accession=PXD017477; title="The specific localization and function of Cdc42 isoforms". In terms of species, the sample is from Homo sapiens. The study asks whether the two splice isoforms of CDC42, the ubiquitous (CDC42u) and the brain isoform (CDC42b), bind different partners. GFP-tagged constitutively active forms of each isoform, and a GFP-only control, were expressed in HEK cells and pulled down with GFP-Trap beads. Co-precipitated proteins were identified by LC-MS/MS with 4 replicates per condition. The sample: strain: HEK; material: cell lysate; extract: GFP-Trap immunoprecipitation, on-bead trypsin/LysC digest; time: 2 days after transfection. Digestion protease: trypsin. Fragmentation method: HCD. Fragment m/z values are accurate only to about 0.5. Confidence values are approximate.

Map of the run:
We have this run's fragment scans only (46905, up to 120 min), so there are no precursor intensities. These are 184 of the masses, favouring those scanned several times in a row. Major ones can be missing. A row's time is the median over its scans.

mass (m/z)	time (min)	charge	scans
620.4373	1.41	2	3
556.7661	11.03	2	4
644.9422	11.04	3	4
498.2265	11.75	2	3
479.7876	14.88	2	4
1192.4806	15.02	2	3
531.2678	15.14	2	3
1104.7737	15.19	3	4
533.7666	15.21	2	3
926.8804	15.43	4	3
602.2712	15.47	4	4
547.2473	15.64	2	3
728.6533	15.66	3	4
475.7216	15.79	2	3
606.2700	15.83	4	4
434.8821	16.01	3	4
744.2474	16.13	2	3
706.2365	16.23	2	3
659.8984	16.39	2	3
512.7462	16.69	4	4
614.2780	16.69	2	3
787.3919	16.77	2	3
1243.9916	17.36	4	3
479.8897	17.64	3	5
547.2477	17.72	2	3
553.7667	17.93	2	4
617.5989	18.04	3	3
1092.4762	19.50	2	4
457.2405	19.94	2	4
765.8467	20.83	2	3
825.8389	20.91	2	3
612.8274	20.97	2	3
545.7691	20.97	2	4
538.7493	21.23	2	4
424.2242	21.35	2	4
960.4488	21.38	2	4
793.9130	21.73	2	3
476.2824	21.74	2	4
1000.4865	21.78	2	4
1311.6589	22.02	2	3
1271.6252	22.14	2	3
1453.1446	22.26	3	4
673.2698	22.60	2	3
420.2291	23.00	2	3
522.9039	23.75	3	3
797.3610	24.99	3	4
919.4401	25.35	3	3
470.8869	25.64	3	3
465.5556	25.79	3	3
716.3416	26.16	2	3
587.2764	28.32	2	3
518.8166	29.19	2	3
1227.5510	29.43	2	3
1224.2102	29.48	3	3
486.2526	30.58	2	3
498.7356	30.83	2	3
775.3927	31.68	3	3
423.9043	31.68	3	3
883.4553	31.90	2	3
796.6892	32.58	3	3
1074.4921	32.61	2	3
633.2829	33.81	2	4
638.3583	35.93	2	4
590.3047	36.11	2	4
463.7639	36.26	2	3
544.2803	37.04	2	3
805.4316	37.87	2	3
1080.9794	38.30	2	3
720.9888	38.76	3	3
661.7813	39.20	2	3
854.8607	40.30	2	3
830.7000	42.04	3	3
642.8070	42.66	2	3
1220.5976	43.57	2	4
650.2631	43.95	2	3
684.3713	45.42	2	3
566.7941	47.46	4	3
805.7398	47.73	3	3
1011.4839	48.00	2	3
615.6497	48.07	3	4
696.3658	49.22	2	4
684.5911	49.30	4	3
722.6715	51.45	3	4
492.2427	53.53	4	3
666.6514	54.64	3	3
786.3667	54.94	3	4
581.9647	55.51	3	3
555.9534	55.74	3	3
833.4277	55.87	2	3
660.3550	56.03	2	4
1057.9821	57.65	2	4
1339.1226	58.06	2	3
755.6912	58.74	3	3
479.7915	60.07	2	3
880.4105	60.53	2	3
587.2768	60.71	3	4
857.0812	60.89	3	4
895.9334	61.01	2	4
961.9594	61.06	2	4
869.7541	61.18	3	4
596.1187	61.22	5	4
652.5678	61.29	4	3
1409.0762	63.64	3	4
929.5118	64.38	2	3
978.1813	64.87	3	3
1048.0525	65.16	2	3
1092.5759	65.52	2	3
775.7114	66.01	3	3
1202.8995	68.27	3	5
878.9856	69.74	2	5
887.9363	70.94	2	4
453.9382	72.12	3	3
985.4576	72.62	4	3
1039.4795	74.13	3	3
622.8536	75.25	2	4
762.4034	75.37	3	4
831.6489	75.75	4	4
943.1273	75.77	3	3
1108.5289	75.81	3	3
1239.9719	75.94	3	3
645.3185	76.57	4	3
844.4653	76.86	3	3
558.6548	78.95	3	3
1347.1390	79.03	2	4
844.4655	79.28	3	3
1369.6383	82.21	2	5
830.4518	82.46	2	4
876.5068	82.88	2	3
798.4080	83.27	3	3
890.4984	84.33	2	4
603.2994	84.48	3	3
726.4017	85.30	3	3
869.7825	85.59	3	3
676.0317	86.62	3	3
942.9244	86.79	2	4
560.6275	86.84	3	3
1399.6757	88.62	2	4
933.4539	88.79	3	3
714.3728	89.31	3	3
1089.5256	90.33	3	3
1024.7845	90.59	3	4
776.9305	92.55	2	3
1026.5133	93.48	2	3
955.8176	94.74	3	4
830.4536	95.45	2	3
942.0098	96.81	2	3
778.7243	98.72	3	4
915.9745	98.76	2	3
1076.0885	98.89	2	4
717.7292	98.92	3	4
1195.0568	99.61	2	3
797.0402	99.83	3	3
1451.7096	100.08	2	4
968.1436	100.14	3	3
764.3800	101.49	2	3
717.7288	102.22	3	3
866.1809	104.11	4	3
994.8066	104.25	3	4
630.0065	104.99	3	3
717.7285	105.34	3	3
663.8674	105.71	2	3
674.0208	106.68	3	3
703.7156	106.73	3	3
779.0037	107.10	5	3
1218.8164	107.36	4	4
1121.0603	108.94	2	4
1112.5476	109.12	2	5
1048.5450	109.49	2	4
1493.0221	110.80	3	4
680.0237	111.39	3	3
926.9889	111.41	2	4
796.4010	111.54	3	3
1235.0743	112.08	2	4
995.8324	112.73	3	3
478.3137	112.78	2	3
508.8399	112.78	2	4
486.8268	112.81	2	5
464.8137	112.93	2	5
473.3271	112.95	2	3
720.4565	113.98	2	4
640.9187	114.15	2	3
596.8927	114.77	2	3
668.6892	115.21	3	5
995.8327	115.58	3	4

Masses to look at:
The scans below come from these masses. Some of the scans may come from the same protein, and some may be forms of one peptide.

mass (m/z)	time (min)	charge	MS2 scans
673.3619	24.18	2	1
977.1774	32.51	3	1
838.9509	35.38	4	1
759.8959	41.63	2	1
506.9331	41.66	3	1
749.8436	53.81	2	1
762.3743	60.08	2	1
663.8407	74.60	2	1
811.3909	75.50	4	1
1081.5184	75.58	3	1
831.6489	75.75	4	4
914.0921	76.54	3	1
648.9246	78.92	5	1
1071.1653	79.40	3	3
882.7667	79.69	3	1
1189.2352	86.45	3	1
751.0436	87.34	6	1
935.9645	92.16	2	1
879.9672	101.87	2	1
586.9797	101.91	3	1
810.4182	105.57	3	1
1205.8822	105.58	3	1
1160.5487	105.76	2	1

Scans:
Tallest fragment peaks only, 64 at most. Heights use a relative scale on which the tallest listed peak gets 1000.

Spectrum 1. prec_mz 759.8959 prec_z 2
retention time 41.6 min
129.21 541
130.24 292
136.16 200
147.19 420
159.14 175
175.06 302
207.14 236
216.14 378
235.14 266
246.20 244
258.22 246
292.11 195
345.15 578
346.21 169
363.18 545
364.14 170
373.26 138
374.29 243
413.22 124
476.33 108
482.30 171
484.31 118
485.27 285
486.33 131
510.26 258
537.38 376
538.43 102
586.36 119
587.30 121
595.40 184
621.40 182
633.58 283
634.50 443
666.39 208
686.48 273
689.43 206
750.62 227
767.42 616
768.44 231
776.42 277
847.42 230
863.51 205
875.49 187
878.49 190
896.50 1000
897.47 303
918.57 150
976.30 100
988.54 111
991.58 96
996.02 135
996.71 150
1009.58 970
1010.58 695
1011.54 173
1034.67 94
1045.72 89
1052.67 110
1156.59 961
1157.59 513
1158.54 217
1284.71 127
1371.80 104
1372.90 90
What each peak is: 147.19 is y1, 246.20 is y2, 374.29 is y3, 537.38 is y4, 666.39 is y5, 767.42 is y6, 896.50 is y7, 1009.58 is y8, 1156.59 is y9, 1284.71 is y10, 1371.80 is y11, 686.48 is y11++, 235.14 is b2, 363.18 is b3, 510.26 is b4, 129.21 is y1-H2O, 878.49 is y7-H2O, 991.58 is y8-H2O, 345.15 is b3-H2O, 207.14 is a2, 482.30 is a4, 595.40 is a5, 136.16 is immonium Y, 364.14 is b3 isotope, 538.43 is y4 isotope, 768.44 is y6 isotope, 897.47 is y7 isotope, 1010.58 is y8 isotope, 1157.59 is y9 isotope, 1372.90 is y11 isotope
Peptide matches: {"FSQFLETEYKVK": "confident"}
From: Glycogen phosphorylase, liver form (PYGL, P06737)

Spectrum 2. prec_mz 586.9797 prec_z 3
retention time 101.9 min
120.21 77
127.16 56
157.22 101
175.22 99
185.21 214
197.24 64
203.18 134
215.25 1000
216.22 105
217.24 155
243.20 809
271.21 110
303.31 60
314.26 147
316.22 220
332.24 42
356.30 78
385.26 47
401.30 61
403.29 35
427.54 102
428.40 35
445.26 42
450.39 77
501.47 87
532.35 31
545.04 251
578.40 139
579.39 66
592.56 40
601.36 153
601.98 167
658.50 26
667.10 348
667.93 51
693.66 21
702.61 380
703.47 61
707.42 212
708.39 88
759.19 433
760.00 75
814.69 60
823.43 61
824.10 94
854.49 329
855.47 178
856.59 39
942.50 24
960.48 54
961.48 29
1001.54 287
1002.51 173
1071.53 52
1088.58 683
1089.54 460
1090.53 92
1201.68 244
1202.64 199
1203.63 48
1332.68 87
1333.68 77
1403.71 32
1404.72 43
What each peak is: 303.31 is y2, 450.39 is y3, 578.40 is y4, 707.42 is y5, 854.49 is y6, 1001.54 is y7, 501.47 is y7++, 1088.58 is y8, 545.04 is y8++, 1201.68 is y9, 601.36 is y9++, 401.30 is y9+++, 1332.68 is y10, 667.10 is y10++, 1403.71 is y11, 702.61 is y11++, 759.19 is y12++, 823.43 is y13++, 243.20 is b2, 356.30 is b3, 1071.53 is y8-NH3, 215.25 is a2, 120.21 is immonium F, 579.39 is y4 isotope, 708.39 is y5 isotope, 855.47 is y6 isotope, 1002.51 is y7 isotope, 1089.54 is y8 isotope, 1202.64 is y9 isotope, 1333.68 is y10 isotope
Peptide matches: {"LELAMLSFFEQFRK": "confident"}
From: Exportin-7 (XPO7, Q9UIA9)

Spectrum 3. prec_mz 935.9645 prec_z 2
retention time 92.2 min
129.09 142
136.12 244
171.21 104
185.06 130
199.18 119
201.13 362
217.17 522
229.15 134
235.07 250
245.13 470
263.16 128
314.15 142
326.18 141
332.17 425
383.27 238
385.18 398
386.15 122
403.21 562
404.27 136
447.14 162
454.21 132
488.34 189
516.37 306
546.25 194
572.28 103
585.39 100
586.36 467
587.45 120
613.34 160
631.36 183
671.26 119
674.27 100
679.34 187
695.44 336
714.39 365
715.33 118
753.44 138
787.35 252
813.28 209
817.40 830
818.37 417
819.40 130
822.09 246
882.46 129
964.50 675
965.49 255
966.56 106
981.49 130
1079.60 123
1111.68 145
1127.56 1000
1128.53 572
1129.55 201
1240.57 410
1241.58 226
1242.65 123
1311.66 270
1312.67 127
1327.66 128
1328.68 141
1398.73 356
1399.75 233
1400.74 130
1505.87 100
What each peak is: 383.27 is y3, 454.21 is y4, 817.40 is y7, 964.50 is y8, 1127.56 is y9, 1240.57 is y10, 1311.66 is y11, 1398.73 is y12, 822.09 is y14++, 229.15 is b2, 326.18 is b3, 631.36 is b6, 129.09 is y1-H2O, 613.34 is b6-H2O, 201.13 is a2, 136.12 is immonium Y, 818.37 is y7 isotope, 965.49 is y8 isotope, 1128.53 is y9 isotope, 1241.58 is y10 isotope, 1312.67 is y11 isotope, 1399.75 is y12 isotope
Peptide matches: {"DIPFSAIYFPCYAHVK": "fairly confident"}
From: Electrogenic aspartate/glutamate antiporter SLC25A13, mitochondrial (SLC25A13, Q9UJS0)

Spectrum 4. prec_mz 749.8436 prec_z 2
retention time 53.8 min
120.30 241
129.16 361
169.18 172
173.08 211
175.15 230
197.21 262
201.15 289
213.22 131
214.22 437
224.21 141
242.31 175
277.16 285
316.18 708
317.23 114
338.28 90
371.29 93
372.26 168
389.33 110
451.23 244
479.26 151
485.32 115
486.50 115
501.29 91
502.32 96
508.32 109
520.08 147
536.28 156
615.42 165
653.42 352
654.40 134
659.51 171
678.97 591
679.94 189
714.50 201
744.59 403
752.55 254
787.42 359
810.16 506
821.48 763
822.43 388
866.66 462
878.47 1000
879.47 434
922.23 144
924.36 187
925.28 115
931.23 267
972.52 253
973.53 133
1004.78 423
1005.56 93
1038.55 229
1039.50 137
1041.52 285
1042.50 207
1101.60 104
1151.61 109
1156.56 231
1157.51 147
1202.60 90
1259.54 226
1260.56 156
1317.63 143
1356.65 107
What each peak is: 175.15 is y1, 338.28 is y2, 485.32 is y3, 653.42 is y5, 821.48 is y7, 878.47 is y8, 1041.52 is y9, 1156.56 is y10, 1259.54 is y11, 1356.65 is y12, 678.97 is y12++, 714.50 is y13++, 654.40 is y5 isotope, 822.43 is y7 isotope, 879.47 is y8 isotope, 1042.50 is y9 isotope, 1157.51 is y10 isotope, 1260.56 is y11 isotope
Peptide matches: {"AAPCDYGPAPAFYR": "fairly confident"}
From: Homeobox protein Hox-B6 (HOXB6, P17509)

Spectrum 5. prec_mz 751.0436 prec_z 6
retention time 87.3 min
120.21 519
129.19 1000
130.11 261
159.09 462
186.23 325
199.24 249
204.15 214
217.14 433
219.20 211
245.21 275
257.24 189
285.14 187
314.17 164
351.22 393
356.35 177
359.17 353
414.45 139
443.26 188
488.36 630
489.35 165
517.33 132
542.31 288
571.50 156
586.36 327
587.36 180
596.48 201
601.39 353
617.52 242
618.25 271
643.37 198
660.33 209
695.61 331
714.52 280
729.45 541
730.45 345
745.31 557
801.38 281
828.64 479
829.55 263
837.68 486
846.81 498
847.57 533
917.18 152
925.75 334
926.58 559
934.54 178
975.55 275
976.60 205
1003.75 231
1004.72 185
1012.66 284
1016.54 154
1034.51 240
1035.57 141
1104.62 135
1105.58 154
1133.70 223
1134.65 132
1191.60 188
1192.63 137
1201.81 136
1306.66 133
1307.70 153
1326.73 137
What each peak is: 204.15 is y2, 351.22 is y3, 488.36 is y4, 601.39 is y5, 729.45 is y6, 828.64 is y7, 975.55 is y8, 1104.62 is y9, 1191.60 is y10, 596.48 is y10++, 1306.66 is y11, 257.24 is b3, 314.17 is b4, 443.26 is b5, 542.31 is b6, 643.37 is b7, 1034.51 is b10, 695.61 is b13++, 745.31 is b14++, 801.38 is b22+++, 186.23 is y2-H2O, 1016.54 is b10-H2O, 1105.58 is a11, 846.81 is b23+++ or b16++, 917.18 is b25+++ or y15-H2O++, 1133.70 is b11 or b30+++, 120.21 is immonium F, 159.09 is immonium W, 489.35 is y4 isotope, 829.55 is y7 isotope, 976.60 is y8 isotope, 1035.57 is b10 isotope, 1192.63 is y10 isotope
Peptide matches: {"AGKGEVTFEDVKQVFGQTTIHQHIPFNWDSEFVQLHFGK": "confident"}
From: Electrogenic aspartate/glutamate antiporter SLC25A13, mitochondrial (SLC25A13, Q9UJS0)

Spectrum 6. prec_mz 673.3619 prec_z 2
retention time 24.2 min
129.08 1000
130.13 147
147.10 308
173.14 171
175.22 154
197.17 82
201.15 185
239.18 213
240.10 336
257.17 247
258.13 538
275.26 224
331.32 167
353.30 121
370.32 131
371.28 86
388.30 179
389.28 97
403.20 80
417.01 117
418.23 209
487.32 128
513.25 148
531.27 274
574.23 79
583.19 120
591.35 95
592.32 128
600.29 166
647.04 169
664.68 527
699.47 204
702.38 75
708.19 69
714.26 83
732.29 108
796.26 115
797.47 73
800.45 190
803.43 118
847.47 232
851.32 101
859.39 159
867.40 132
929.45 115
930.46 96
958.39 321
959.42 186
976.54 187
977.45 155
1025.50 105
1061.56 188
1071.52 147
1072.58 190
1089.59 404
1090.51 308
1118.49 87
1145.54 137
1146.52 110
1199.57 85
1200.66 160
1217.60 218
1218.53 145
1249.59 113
What each peak is: 147.10 is y1, 275.26 is y2, 388.30 is y3, 487.32 is y4, 847.47 is y7, 976.54 is y8, 1089.59 is y9, 1217.60 is y10, 257.17 is b2, 370.32 is b3, 859.39 is b7, 958.39 is b8, 1071.52 is b9, 1199.57 is b10, 129.08 is y1-H2O, 258.13 is y2-NH3, 1072.58 is y9-NH3, 1200.66 is y10-NH3, 239.18 is b2-H2O, 240.10 is b2-NH3, 353.30 is b3-NH3, 714.26 is b6-NH3, 574.23 is a5, 600.29 is b10++ or y10-H2O++, 664.68 is precursor-H2O++, 959.42 is b8 isotope, 1090.51 is y9 isotope, 1218.53 is y10 isotope
Peptide matches: {"KQLECEQVLQK": "fairly confident"}
From: tRNA (uracil-5-)-methyltransferase homolog A (TRMT2A, Q8IZ69)

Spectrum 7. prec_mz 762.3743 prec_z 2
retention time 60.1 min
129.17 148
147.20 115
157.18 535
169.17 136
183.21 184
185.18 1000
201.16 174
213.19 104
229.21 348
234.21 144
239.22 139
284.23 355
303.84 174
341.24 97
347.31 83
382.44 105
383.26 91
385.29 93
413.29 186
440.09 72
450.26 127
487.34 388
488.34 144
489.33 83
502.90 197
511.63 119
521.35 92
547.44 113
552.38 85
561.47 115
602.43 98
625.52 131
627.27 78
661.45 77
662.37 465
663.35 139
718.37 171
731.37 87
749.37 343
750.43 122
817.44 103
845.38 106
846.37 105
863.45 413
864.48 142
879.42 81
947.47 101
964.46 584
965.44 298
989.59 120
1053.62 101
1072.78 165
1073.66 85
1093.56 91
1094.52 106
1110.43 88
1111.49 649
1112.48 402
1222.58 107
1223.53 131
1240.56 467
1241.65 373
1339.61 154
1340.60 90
What each peak is: 147.20 is y1, 234.21 is y2, 347.31 is y3, 450.26 is y4, 662.37 is y6, 749.37 is y7, 863.45 is y8, 964.46 is y9, 1111.49 is y10, 1240.56 is y11, 1339.61 is y12, 185.18 is b2, 284.23 is b3, 413.29 is b4, 661.45 is b6, 129.17 is y1-H2O, 731.37 is y7-H2O, 947.47 is y9-NH3, 1093.56 is y10-H2O, 1094.52 is y10-NH3, 1222.58 is y11-H2O, 1223.53 is y11-NH3, 157.18 is a2, 385.29 is a4, 845.38 is y8-H2O or b8-NH3, 663.35 is y6 isotope, 750.43 is y7 isotope, 864.48 is y8 isotope, 965.44 is y9 isotope, 1112.48 is y10 isotope, 1241.65 is y11 isotope, 1340.60 is y12 isotope
Peptide matches: {"ALVEFTNSPDCLSK": "fairly confident"}
From: Exportin-7 (XPO7, Q9UIA9)

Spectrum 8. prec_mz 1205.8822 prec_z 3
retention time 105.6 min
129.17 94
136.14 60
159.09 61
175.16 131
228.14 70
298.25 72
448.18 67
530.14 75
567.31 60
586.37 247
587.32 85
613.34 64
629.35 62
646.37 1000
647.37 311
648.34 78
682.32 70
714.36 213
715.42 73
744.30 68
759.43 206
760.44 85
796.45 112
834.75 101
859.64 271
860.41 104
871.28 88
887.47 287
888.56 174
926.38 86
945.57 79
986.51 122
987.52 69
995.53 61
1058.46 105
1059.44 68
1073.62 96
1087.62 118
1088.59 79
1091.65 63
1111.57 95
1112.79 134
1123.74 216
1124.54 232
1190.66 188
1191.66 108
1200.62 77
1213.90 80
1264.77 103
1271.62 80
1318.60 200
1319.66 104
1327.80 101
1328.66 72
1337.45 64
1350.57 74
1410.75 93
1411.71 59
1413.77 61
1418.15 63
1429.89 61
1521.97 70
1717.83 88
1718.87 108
What each peak is: 175.16 is y1, 646.37 is y5, 759.43 is y6, 887.47 is y7, 986.51 is y8, 1087.62 is y9, 1190.66 is y10, 1337.45 is y24++, 1410.75 is y25++, 682.32 is b6, 796.45 is b7, 1058.46 is b9, 1318.60 is b11, 1213.90 is b22++, 629.35 is y5-NH3, 926.38 is b8-NH3, 159.09 is immonium W, 647.37 is y5 isotope, 760.44 is y6 isotope, 888.56 is y7 isotope, 987.52 is y8 isotope, 1059.44 is b9 isotope, 1088.59 is y9 isotope, 1191.66 is y10 isotope, 1319.66 is b11 isotope
Peptide matches: {"LTHNCLNFDFIGTSTDESSDDLCTVQIPTSWR": "fairly confident"}
From: Exportin-7 (XPO7, Q9UIA9)

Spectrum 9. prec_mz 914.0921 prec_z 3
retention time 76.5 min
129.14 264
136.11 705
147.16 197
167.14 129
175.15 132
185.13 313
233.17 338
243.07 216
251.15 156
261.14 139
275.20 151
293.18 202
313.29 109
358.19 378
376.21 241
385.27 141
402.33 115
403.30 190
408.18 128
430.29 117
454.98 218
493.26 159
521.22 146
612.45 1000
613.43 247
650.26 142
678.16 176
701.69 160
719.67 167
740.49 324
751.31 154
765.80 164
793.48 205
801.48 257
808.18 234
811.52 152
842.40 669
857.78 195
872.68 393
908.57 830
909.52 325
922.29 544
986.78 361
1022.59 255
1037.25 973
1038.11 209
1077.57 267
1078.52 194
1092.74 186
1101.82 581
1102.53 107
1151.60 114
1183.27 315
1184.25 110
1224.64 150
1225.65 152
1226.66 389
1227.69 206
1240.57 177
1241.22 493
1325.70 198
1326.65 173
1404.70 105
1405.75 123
What each peak is: 175.15 is y1, 402.33 is y3, 612.45 is y5, 740.49 is y6, 811.52 is y7, 908.57 is y8, 454.98 is y8++, 1022.59 is y9, 1226.66 is y11, 678.16 is y12++, 808.18 is y14++, 872.68 is y15++, 922.29 is y16++, 986.78 is y17++, 1037.25 is y18++, 1101.82 is y19++, 1183.27 is y20++, 1240.57 is y21++, 261.14 is b2, 376.21 is b3, 793.48 is y7-H2O, 1151.60 is y10-H2O, 1092.74 is y19-H2O++, 243.07 is b2-H2O, 358.19 is b3-H2O, 521.22 is b4-H2O, 650.26 is b5-H2O, 751.31 is b6-H2O, 233.17 is a2, 385.27 is y3-NH3 or b6++, 136.11 is immonium Y, 613.43 is y5 isotope, 909.52 is y8 isotope, 1227.69 is y11 isotope
Peptide matches: {"EMDYETEVEMEKGFNPAQPLNIR": "confident"}
From: Nuclear pore complex protein Nup160 (NUP160, Q12769)

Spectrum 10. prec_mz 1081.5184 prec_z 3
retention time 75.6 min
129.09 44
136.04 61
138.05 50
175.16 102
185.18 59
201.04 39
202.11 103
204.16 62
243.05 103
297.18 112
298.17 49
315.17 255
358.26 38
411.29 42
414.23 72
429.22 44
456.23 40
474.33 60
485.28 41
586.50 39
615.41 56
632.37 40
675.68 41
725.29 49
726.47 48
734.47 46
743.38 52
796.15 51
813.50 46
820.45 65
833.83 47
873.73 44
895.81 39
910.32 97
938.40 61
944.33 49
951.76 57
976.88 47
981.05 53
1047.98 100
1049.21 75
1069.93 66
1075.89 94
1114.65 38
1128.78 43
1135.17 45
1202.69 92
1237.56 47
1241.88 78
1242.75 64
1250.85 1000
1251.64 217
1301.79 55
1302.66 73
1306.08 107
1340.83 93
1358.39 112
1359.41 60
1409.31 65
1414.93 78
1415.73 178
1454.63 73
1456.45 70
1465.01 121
What each peak is: 175.16 is y1, 474.33 is y4, 734.47 is y6, 1237.56 is y10, 1250.85 is y21++, 1358.39 is y23++, 1465.01 is y25++, 202.11 is b2, 315.17 is b3, 414.23 is b4, 615.41 is b6, 743.38 is b7, 456.23 is y4-H2O, 297.18 is b3-H2O, 725.29 is b7-H2O, 1306.08 is y22-NH3++ or y22-H2O++, 1075.89 is precursor-H2O+++
Peptide matches: {"NSIVNSQPPEKQQAMHLCFENLMEGIER": "fairly confident"}
From: Exportin-7 (XPO7, Q9UIA9)

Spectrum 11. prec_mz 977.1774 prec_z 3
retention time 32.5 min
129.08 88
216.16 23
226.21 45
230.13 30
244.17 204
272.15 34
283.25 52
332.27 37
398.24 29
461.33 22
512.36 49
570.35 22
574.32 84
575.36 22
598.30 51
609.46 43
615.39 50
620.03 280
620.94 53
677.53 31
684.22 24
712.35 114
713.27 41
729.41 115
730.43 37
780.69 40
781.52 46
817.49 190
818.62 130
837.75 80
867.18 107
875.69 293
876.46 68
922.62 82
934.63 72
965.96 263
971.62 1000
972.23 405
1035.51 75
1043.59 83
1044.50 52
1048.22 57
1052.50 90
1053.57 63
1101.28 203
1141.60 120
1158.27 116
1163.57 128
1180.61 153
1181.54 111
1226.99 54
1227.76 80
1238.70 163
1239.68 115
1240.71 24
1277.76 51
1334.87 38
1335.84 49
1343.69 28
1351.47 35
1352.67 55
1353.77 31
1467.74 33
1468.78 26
What each peak is: 244.17 is y2, 817.49 is y8, 1141.60 is y11, 1238.70 is y12, 620.03 is y12++, 1352.67 is y13, 1467.74 is y14, 875.69 is y17++, 1101.28 is y21++, 1158.27 is y22++, 230.13 is b2, 729.41 is b6, 1052.50 is b9, 1180.61 is b10, 1277.76 is b11, 1343.69 is b25++, 129.08 is y1-H2O, 226.21 is y2-H2O, 1043.59 is y20-H2O++, 598.30 is b5-NH3, 712.35 is b6-NH3, 1035.51 is b9-NH3, 1163.57 is b10-NH3, 1048.22 is b19-H2O++, 971.62 is precursor-H2O+++, 713.27 is b6-NH3 isotope, 730.43 is b6 isotope, 1053.57 is b9 isotope, 1181.54 is b10 isotope, 1239.68 is y12 isotope, 1353.77 is y13 isotope, 1468.78 is y14 isotope
Peptide matches: {"QTFTHNPLLQPGKDNPPNIPSSSSKPK": "confident"}
From: Mitochondrial inner membrane protein OXA1L (OXA1L, Q15070)

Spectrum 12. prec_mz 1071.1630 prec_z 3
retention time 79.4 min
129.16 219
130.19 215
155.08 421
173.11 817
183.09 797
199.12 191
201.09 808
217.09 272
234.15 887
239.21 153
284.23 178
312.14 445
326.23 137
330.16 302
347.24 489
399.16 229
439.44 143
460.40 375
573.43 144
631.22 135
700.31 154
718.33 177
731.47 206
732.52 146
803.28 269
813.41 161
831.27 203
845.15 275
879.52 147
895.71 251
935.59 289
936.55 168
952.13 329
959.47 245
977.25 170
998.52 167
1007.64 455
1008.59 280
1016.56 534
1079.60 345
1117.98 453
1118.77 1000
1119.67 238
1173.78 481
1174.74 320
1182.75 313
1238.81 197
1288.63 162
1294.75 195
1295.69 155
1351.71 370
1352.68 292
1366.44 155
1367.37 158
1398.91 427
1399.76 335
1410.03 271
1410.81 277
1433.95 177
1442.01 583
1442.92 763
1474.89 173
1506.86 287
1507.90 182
What each peak is: 234.15 is y2, 347.24 is y3, 460.40 is y4, 573.43 is y5, 731.47 is y7, 935.59 is y9, 1079.60 is y11, 1294.75 is y14, 1351.71 is y15, 845.15 is y18++, 895.71 is y19++, 952.13 is y20++, 1117.98 is y23++, 1238.81 is y25++, 1398.91 is y28++, 1442.92 is y29++, 217.09 is b2, 977.25 is b9, 959.47 is b18++, 129.16 is y1-H2O, 199.12 is b2-H2O, 831.27 is b8-H2O, 936.55 is y9 isotope, 1295.69 is y14 isotope, 1352.68 is y15 isotope
Peptide matches: {"ESE[-18.0106]SCDCLQGFQLTHSLGGGTGSGM[+15.9949]GTLLISK": "doubtful", "ESESCD[-18.0106]CLQGFQLTHSLGGGTGSGM[+15.9949]GTLLISK": "doubtful", "ESES[-18.0106]CDCLQGFQLTHSLGGGTGSGM[+15.9949]GTLLISK": "doubtful", "E[-18.0106]SESCDCLQGFQLTHSLGGGTGSGM[+15.9949]GTLLISK": "doubtful"}
From: Tubulin beta-2A chain (TUBB2A, Q13885) (or a close relative), if the peptide is right

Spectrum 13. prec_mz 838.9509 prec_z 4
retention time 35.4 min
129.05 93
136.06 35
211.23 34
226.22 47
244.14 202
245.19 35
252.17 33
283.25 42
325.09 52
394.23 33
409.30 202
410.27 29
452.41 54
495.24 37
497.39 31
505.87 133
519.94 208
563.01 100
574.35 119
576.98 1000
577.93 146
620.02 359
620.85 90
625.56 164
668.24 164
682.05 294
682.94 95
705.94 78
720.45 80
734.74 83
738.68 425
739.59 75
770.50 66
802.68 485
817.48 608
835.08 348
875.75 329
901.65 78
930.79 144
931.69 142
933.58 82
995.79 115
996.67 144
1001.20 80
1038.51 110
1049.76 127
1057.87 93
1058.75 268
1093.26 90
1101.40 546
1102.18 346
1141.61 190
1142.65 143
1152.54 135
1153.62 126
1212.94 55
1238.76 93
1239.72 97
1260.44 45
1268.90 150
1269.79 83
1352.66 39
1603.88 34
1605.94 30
Against scan 11, this peptide measures about 423.26 Da heavier. Recurring here: scan 11's y2, y8, y11, y12, y12++, y13, y17++ and y21++. Shifted by that mass: that scan's b6 to 1152.54 (b10 here), b10 to 1603.88 (b14 here).
What each peak is: 244.14 is y2, 720.45 is y7, 817.48 is y8, 409.30 is y8++, 1141.61 is y11, 1238.76 is y12, 620.02 is y12++, 1352.66 is y13, 875.75 is y17++, 995.79 is y19++, 1101.40 is y21++, 1038.51 is b9, 519.94 is b9++, 1152.54 is b10, 576.98 is b10++, 625.56 is b11++, 682.05 is b12++, 738.68 is b13++, 1603.88 is b14, 802.68 is b14++, 1001.20 is b18++, 1057.87 is b19++, 705.94 is b19+++, 770.50 is b21+++, 1268.90 is b23++, 129.05 is y1-H2O, 226.22 is y2-H2O, 734.74 is y21+++ or y14++, 1142.65 is y11 isotope
Peptide matches: {"GPLRQTFTHNPLLQPGKDNPPNIPSSSSKPK": "confident"}
From: Mitochondrial inner membrane protein OXA1L (OXA1L, Q15070)

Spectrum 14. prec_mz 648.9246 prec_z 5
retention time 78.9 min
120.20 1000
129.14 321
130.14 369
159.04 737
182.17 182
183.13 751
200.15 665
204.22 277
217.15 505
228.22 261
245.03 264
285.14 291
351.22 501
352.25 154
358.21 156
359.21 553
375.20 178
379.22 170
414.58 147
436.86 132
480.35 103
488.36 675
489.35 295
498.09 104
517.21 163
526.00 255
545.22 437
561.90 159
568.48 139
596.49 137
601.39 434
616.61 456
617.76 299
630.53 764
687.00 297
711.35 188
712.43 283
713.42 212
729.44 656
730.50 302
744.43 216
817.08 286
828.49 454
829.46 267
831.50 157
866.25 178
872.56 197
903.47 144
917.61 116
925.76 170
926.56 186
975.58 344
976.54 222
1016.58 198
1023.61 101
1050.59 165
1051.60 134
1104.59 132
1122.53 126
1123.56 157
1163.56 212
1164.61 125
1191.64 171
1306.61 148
Compared with scan 5, the neutral mass is about 1260.63 Da lighter. Shared peaks include scan 5's y5, y6, y7, y8, y9, y10, y10++ and y11.
What each peak is: 204.22 is y2, 351.22 is y3, 488.36 is y4, 601.39 is y5, 729.44 is y6, 828.49 is y7, 975.58 is y8, 1104.59 is y9, 1191.64 is y10, 596.49 is y10++, 1306.61 is y11, 228.22 is b2, 375.20 is b3, 129.14 is y1-H2O, 130.14 is y1-NH3, 711.35 is y6-H2O, 712.43 is y6-NH3, 358.21 is b3-NH3, 1122.53 is b10-H2O, 1123.56 is b10-NH3, 1016.58 is b17-H2O++, 200.15 is a2, 744.43 is b13++ or b7-H2O, 120.20 is immonium F, 159.04 is immonium W, 352.25 is y3 isotope, 489.35 is y4 isotope, 730.50 is y6 isotope, 829.46 is y7 isotope, 976.54 is y8 isotope
Peptide matches: {"QVFGQTTIHQHIPFNWDSEFVQLHFGK": "confident"}
From: Electrogenic aspartate/glutamate antiporter SLC25A13, mitochondrial (SLC25A13, Q9UJS0)

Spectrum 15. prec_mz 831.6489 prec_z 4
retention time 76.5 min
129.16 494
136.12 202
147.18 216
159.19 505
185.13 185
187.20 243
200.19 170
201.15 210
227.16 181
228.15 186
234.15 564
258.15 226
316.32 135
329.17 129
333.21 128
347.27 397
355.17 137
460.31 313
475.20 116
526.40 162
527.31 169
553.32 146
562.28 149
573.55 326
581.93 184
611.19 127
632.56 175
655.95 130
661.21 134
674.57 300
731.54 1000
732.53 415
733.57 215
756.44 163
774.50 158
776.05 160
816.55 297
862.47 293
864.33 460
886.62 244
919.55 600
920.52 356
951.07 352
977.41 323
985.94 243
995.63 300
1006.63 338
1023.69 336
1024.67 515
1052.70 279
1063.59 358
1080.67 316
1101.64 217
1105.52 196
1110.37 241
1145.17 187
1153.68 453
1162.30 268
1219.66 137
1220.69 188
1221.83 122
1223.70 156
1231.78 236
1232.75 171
What each peak is: no assignments
Peptide matches: none found

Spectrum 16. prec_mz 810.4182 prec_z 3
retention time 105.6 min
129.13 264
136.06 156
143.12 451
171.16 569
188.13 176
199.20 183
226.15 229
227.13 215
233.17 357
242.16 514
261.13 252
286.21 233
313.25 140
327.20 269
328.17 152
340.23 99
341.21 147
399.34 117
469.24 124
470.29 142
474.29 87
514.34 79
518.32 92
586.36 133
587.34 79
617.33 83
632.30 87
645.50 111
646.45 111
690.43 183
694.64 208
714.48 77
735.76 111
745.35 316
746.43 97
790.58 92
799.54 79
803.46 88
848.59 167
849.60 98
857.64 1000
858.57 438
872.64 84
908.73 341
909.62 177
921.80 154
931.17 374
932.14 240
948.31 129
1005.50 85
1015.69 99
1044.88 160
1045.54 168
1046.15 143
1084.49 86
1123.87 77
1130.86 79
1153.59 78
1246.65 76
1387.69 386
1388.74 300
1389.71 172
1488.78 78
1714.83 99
What each peak is: 226.15 is y3++, 790.58 is y6, 1153.59 is y9, 1387.69 is y11, 694.64 is y11++, 1488.78 is y12, 745.35 is y12++, 857.64 is y14++, 931.17 is y15++, 1044.88 is y17++, 171.16 is b2, 242.16 is b3, 341.21 is b4, 690.43 is b13++, 286.21 is y2-H2O, 848.59 is y14-H2O++, 143.12 is a2, 313.25 is a4, 1388.74 is y11 isotope
Peptide matches: {"AVAVDLFPQTPHCEMLILFER": "fairly confident"}
From: tRNA (uracil-5-)-methyltransferase homolog A (TRMT2A, Q8IZ69)

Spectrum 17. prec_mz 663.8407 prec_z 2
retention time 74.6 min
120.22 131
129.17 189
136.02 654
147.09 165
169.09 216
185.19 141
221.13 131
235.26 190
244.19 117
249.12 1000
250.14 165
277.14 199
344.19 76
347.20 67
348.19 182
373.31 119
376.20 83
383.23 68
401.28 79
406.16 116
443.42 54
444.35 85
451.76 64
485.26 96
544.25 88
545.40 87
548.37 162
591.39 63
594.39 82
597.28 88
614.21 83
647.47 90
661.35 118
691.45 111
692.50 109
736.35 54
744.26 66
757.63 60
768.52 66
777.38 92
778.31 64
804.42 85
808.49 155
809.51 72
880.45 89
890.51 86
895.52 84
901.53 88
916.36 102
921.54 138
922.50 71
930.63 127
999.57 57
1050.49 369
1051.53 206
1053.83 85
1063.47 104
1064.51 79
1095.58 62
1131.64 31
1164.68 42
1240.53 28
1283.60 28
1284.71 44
What each peak is: 147.09 is y1, 244.19 is y2, 347.20 is y3, 548.37 is y5, 661.35 is y6, 808.49 is y7, 921.54 is y8, 1050.49 is y9, 277.14 is b2, 406.16 is b3, 129.17 is y1-H2O, 249.12 is a2, 120.22 is immonium F, 809.51 is y7 isotope, 922.50 is y8 isotope, 1051.53 is y9 isotope
Peptide matches: {"YIELFLNSCPK": "fairly confident"}
From: G-rich sequence factor 1 (GRSF1, Q12849)

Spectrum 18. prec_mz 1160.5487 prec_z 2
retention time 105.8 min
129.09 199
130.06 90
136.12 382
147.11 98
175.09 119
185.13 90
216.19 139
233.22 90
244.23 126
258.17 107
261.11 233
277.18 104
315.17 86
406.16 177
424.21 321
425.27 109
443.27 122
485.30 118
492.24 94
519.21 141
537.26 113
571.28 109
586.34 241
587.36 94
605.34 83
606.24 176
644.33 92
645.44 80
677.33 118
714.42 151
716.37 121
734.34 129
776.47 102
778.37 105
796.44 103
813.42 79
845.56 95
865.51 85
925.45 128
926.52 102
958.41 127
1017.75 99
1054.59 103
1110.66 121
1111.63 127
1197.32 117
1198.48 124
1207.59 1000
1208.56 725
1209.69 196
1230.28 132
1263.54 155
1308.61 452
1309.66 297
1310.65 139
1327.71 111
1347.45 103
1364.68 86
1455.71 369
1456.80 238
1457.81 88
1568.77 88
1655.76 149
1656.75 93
What each peak is: 147.11 is y1, 677.33 is y6, 778.37 is y7, 925.45 is y8, 1110.66 is y10, 1207.59 is y11, 1308.61 is y12, 1455.71 is y13, 1568.77 is y14, 1655.76 is y15, 261.11 is b2, 424.21 is b3, 537.26 is b4, 865.51 is b7, 129.09 is y1-H2O, 406.16 is b3-H2O, 519.21 is b4-H2O, 734.34 is b6-H2O, 813.42 is b14-H2O++, 233.22 is a2 or y2-NH3, 136.12 is immonium Y, 425.27 is b3 isotope, 1208.56 is y11 isotope, 1309.66 is y12 isotope, 1456.80 is y13 isotope, 1656.75 is y15 isotope
Peptide matches: {"EMYLQSLFTPGQFTNEALCK": "fairly confident"}
From: Nuclear pore complex protein Nup160 (NUP160, Q12769)

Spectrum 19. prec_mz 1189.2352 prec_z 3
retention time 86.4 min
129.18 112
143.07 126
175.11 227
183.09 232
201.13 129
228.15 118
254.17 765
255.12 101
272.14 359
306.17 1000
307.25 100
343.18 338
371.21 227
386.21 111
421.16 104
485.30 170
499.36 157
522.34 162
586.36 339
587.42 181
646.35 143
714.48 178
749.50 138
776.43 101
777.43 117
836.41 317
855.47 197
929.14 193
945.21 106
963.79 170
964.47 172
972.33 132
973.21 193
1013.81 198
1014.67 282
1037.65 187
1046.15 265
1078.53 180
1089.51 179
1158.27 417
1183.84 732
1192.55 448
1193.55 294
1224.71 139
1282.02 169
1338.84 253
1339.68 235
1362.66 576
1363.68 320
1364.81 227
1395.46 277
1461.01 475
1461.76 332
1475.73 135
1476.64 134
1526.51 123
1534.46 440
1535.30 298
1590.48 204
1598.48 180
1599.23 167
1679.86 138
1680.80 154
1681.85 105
What each peak is: 175.11 is y1, 306.17 is y2, 421.16 is y3, 522.34 is y4, 836.41 is y7, 964.47 is y8, 1078.53 is y9, 1192.55 is y10, 1362.66 is y12, 1475.73 is y13, 1224.71 is y21++, 1282.02 is y22++, 1338.84 is y23++, 1395.46 is y24++, 1461.01 is y25++, 1534.46 is y26++, 1598.48 is y27++, 201.13 is b2, 272.14 is b3, 371.21 is b4, 499.36 is b5, 646.35 is b6, 777.43 is b7, 1046.15 is b18++, 183.09 is b2-H2O, 254.17 is b3-H2O, 749.50 is y6 or a7, 855.47 is y15++ or b15++, 929.14 is y16++ or b16++, 1193.55 is y10 isotope, 1363.68 is y12 isotope, 1476.64 is y13 isotope
Peptide matches: {"LSAVQFMLNNHTSEHFSFLGINNQSNLTDMR": "confident"}
From: Exportin-7 (XPO7, Q9UIA9)

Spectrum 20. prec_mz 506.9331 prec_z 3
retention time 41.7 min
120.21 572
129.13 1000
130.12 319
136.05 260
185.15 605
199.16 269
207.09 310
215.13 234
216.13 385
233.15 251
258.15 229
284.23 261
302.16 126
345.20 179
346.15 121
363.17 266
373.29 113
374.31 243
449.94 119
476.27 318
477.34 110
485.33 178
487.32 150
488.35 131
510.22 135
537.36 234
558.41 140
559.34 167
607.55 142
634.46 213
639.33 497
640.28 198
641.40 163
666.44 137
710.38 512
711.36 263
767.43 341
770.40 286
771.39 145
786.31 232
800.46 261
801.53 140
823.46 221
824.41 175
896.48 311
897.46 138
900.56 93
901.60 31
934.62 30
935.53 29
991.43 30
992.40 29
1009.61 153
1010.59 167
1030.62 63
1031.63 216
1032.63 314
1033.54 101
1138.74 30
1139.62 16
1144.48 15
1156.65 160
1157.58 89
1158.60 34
Same neutral mass as scan 1, in a different charge state and at about the same time. Recurring here: scan 1's b4, y3, y4, y5, y6, y7, y8 and y9.
What each peak is: 374.31 is y3, 537.36 is y4, 666.44 is y5, 767.43 is y6, 896.48 is y7, 1009.61 is y8, 1156.65 is y9, 363.17 is b3, 510.22 is b4, 129.13 is y1-H2O, 1138.74 is y9-H2O, 345.20 is b3-H2O, 207.09 is a2, 120.21 is immonium F, 136.05 is immonium Y, 897.46 is y7 isotope, 1139.62 is y9-H2O isotope, 1157.58 is y9 isotope
Peptide matches: {"FSQFLETEYKVK": "confident"}
From: Glycogen phosphorylase, liver form (PYGL, P06737)

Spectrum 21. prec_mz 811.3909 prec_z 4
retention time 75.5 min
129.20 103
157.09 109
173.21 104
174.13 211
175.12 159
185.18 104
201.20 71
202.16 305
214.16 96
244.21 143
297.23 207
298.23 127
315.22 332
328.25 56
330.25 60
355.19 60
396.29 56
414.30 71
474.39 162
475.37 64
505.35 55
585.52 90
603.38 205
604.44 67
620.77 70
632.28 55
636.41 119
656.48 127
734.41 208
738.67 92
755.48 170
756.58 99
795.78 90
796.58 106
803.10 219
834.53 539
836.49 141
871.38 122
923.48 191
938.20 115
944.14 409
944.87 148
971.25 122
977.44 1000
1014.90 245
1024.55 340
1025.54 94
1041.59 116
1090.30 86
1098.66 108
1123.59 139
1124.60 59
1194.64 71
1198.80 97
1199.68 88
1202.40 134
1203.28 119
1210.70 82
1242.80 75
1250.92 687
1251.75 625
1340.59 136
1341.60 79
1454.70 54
The same neutral mass as scan 10, in a different charge state and at about the same time. The peaks in common include scan 10's b2, b3, b4, y1, y4, y6 and y21++.
What each peak is: 175.12 is y1, 474.39 is y4, 603.38 is y5, 734.41 is y6, 1340.59 is y11, 1024.55 is y17++, 1202.40 is y20++, 1250.92 is y21++, 834.53 is y21+++, 944.14 is y24+++, 1014.90 is y26+++, 202.16 is b2, 315.22 is b3, 414.30 is b4, 1194.64 is b11, 1198.80 is b21++, 157.09 is y1-H2O, 185.18 is b2-NH3, 297.23 is b3-H2O, 396.29 is b4-H2O, 174.13 is a2, 475.37 is y4 isotope, 604.44 is y5 isotope, 1341.60 is y11 isotope
Peptide matches: {"NSIVNSQPPEKQQAMHLCFENLMEGIER": "fairly confident"}
From: Exportin-7 (XPO7, Q9UIA9)

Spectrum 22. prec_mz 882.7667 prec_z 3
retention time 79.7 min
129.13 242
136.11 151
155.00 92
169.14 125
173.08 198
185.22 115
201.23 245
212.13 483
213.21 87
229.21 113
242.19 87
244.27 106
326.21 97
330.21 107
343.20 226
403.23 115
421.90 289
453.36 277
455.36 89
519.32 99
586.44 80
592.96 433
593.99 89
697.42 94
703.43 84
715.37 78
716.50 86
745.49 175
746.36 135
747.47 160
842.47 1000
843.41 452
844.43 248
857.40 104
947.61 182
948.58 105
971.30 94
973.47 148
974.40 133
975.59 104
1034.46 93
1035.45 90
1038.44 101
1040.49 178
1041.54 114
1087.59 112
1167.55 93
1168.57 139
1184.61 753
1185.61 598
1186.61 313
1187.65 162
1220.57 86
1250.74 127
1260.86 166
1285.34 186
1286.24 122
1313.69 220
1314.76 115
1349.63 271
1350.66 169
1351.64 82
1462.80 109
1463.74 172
What each peak is: 519.32 is y4, 745.49 is y6, 842.47 is y7, 421.90 is y7++, 973.47 is y8, 1087.59 is y9, 1184.61 is y10, 592.96 is y10++, 747.47 is b7, 947.61 is b9, 1034.46 is b10, 1220.57 is b12, 1349.63 is b13, 1462.80 is b14, 1250.74 is b23++, 129.13 is y1-H2O, 242.19 is y2-H2O, 843.41 is y7 isotope, 948.58 is b9 isotope, 1185.61 is y10 isotope, 1350.66 is b13 isotope
Peptide matches: {"SKDLCSITVSGEEIPNMPPEMQLK": "fairly confident"}
From: Glomulin (GLMN, Q92990)

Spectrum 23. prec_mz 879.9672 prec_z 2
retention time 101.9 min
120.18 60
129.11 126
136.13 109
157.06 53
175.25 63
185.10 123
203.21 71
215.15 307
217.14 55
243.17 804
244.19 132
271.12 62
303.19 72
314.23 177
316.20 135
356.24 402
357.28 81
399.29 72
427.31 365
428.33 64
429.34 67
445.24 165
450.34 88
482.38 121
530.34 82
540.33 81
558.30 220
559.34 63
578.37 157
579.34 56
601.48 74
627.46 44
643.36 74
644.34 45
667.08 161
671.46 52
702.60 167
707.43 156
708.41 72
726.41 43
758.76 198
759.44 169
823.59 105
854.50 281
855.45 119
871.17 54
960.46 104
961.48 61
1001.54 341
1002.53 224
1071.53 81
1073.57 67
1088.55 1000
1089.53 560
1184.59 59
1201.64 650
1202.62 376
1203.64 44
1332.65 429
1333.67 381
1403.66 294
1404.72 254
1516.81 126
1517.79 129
The same neutral mass as scan 2, at another charge and at about the same time. Shared peaks include scan 2's y8, y9, y9++, y10, y10++, y11, y11++ and y13++.
What each peak is: 303.19 is y2, 450.34 is y3, 578.37 is y4, 707.43 is y5, 854.50 is y6, 1001.54 is y7, 1088.55 is y8, 1201.64 is y9, 601.48 is y9++, 1332.65 is y10, 667.08 is y10++, 1403.66 is y11, 702.60 is y11++, 1516.81 is y12, 823.59 is y13++, 243.17 is b2, 356.24 is b3, 427.31 is b4, 558.30 is b5, 671.46 is b6, 129.11 is y1-H2O, 1071.53 is y8-NH3, 1184.59 is y9-NH3, 540.33 is b5-H2O, 215.15 is a2, 399.29 is a4, 530.34 is a5, 643.36 is a6, 871.17 is precursor-H2O++, 120.18 is immonium F, 357.28 is b3 isotope, 428.33 is b4 isotope, 559.34 is b5 isotope, 579.34 is y4 isotope, 708.41 is y5 isotope, 855.45 is y6 isotope, 1002.53 is y7 isotope, 1089.53 is y8 isotope, 1202.62 is y9 isotope, 1333.67 is y10 isotope, 1404.72 is y11 isotope, 1517.79 is y12 isotope
Peptide matches: {"LELAMLSFFEQFRK": "confident"}
From: Exportin-7 (XPO7, Q9UIA9)

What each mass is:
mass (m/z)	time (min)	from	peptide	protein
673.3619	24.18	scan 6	KQLECEQVLQK	TRMT2A
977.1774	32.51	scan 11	QTFTHNPLLQPGKDNPPNIPSSSSKPK	OXA1L
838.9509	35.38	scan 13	GPLRQTFTHNPLLQPGKDNPPNIPSSSSKPK	OXA1L
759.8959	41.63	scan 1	FSQFLETEYKVK	PYGL
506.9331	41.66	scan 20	FSQFLETEYKVK	PYGL
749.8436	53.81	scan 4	AAPCDYGPAPAFYR	HOXB6
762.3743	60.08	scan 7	ALVEFTNSPDCLSK	XPO7
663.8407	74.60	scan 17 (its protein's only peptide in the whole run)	YIELFLNSCPK	GRSF1 (rests on one peptide)
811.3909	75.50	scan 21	NSIVNSQPPEKQQAMHLCFENLMEGIER	XPO7
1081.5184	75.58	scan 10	NSIVNSQPPEKQQAMHLCFENLMEGIER	XPO7
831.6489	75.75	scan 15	unlabelled	-
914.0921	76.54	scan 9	EMDYETEVEMEKGFNPAQPLNIR	NUP160
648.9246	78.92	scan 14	QVFGQTTIHQHIPFNWDSEFVQLHFGK	SLC25A13
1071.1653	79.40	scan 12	ESE[-18.0106]SCDCLQGFQLTHSLGGGTGSGM[+15.9949]GTLLISK (only a guess)	TUBB2A (or a close relative), if the peptide is right
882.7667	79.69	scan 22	SKDLCSITVSGEEIPNMPPEMQLK	GLMN
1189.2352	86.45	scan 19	LSAVQFMLNNHTSEHFSFLGINNQSNLTDMR	XPO7
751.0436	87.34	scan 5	AGKGEVTFEDVKQVFGQTTIHQHIPFNWDSEFVQLHFGK	SLC25A13
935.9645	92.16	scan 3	DIPFSAIYFPCYAHVK	SLC25A13
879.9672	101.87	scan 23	LELAMLSFFEQFRK	XPO7
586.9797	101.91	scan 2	LELAMLSFFEQFRK	XPO7
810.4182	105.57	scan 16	AVAVDLFPQTPHCEMLILFER	TRMT2A
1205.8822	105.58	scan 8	LTHNCLNFDFIGTSTDESSDDLCTVQIPTSWR	XPO7
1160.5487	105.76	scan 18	EMYLQSLFTPGQFTNEALCK	NUP160

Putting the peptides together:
- Scans 2, 7, 8, 10, 19, 21 and 23: 5 peptides of Exportin-7 (XPO7, Q9UIA9). These scans cover residues 33-46, 222-253, 546-559, 633-663 and 1021-1048 of its 1087 residues.
- Scans 3, 5 and 14: 3 peptides of Electrogenic aspartate/glutamate antiporter SLC25A13, mitochondrial (SLC25A13, Q9UJS0). These scans cover residues 102-140 and 493-508 of its 675 residues.
- Scans 6 and 16: 2 peptides of tRNA (uracil-5-)-methyltransferase homolog A (TRMT2A, Q8IZ69). These scans cover residues 187-197 and 568-588 of its 625 residues.
- Scans 9 and 18: 2 peptides of Nuclear pore complex protein Nup160 (NUP160, Q12769). These scans cover residues 455-474 and 678-700 of its 1436 residues.
- Scans 11 and 13: 2 peptides of Mitochondrial inner membrane protein OXA1L (OXA1L, Q15070). These scans cover residues 395-425 of its 435 residues.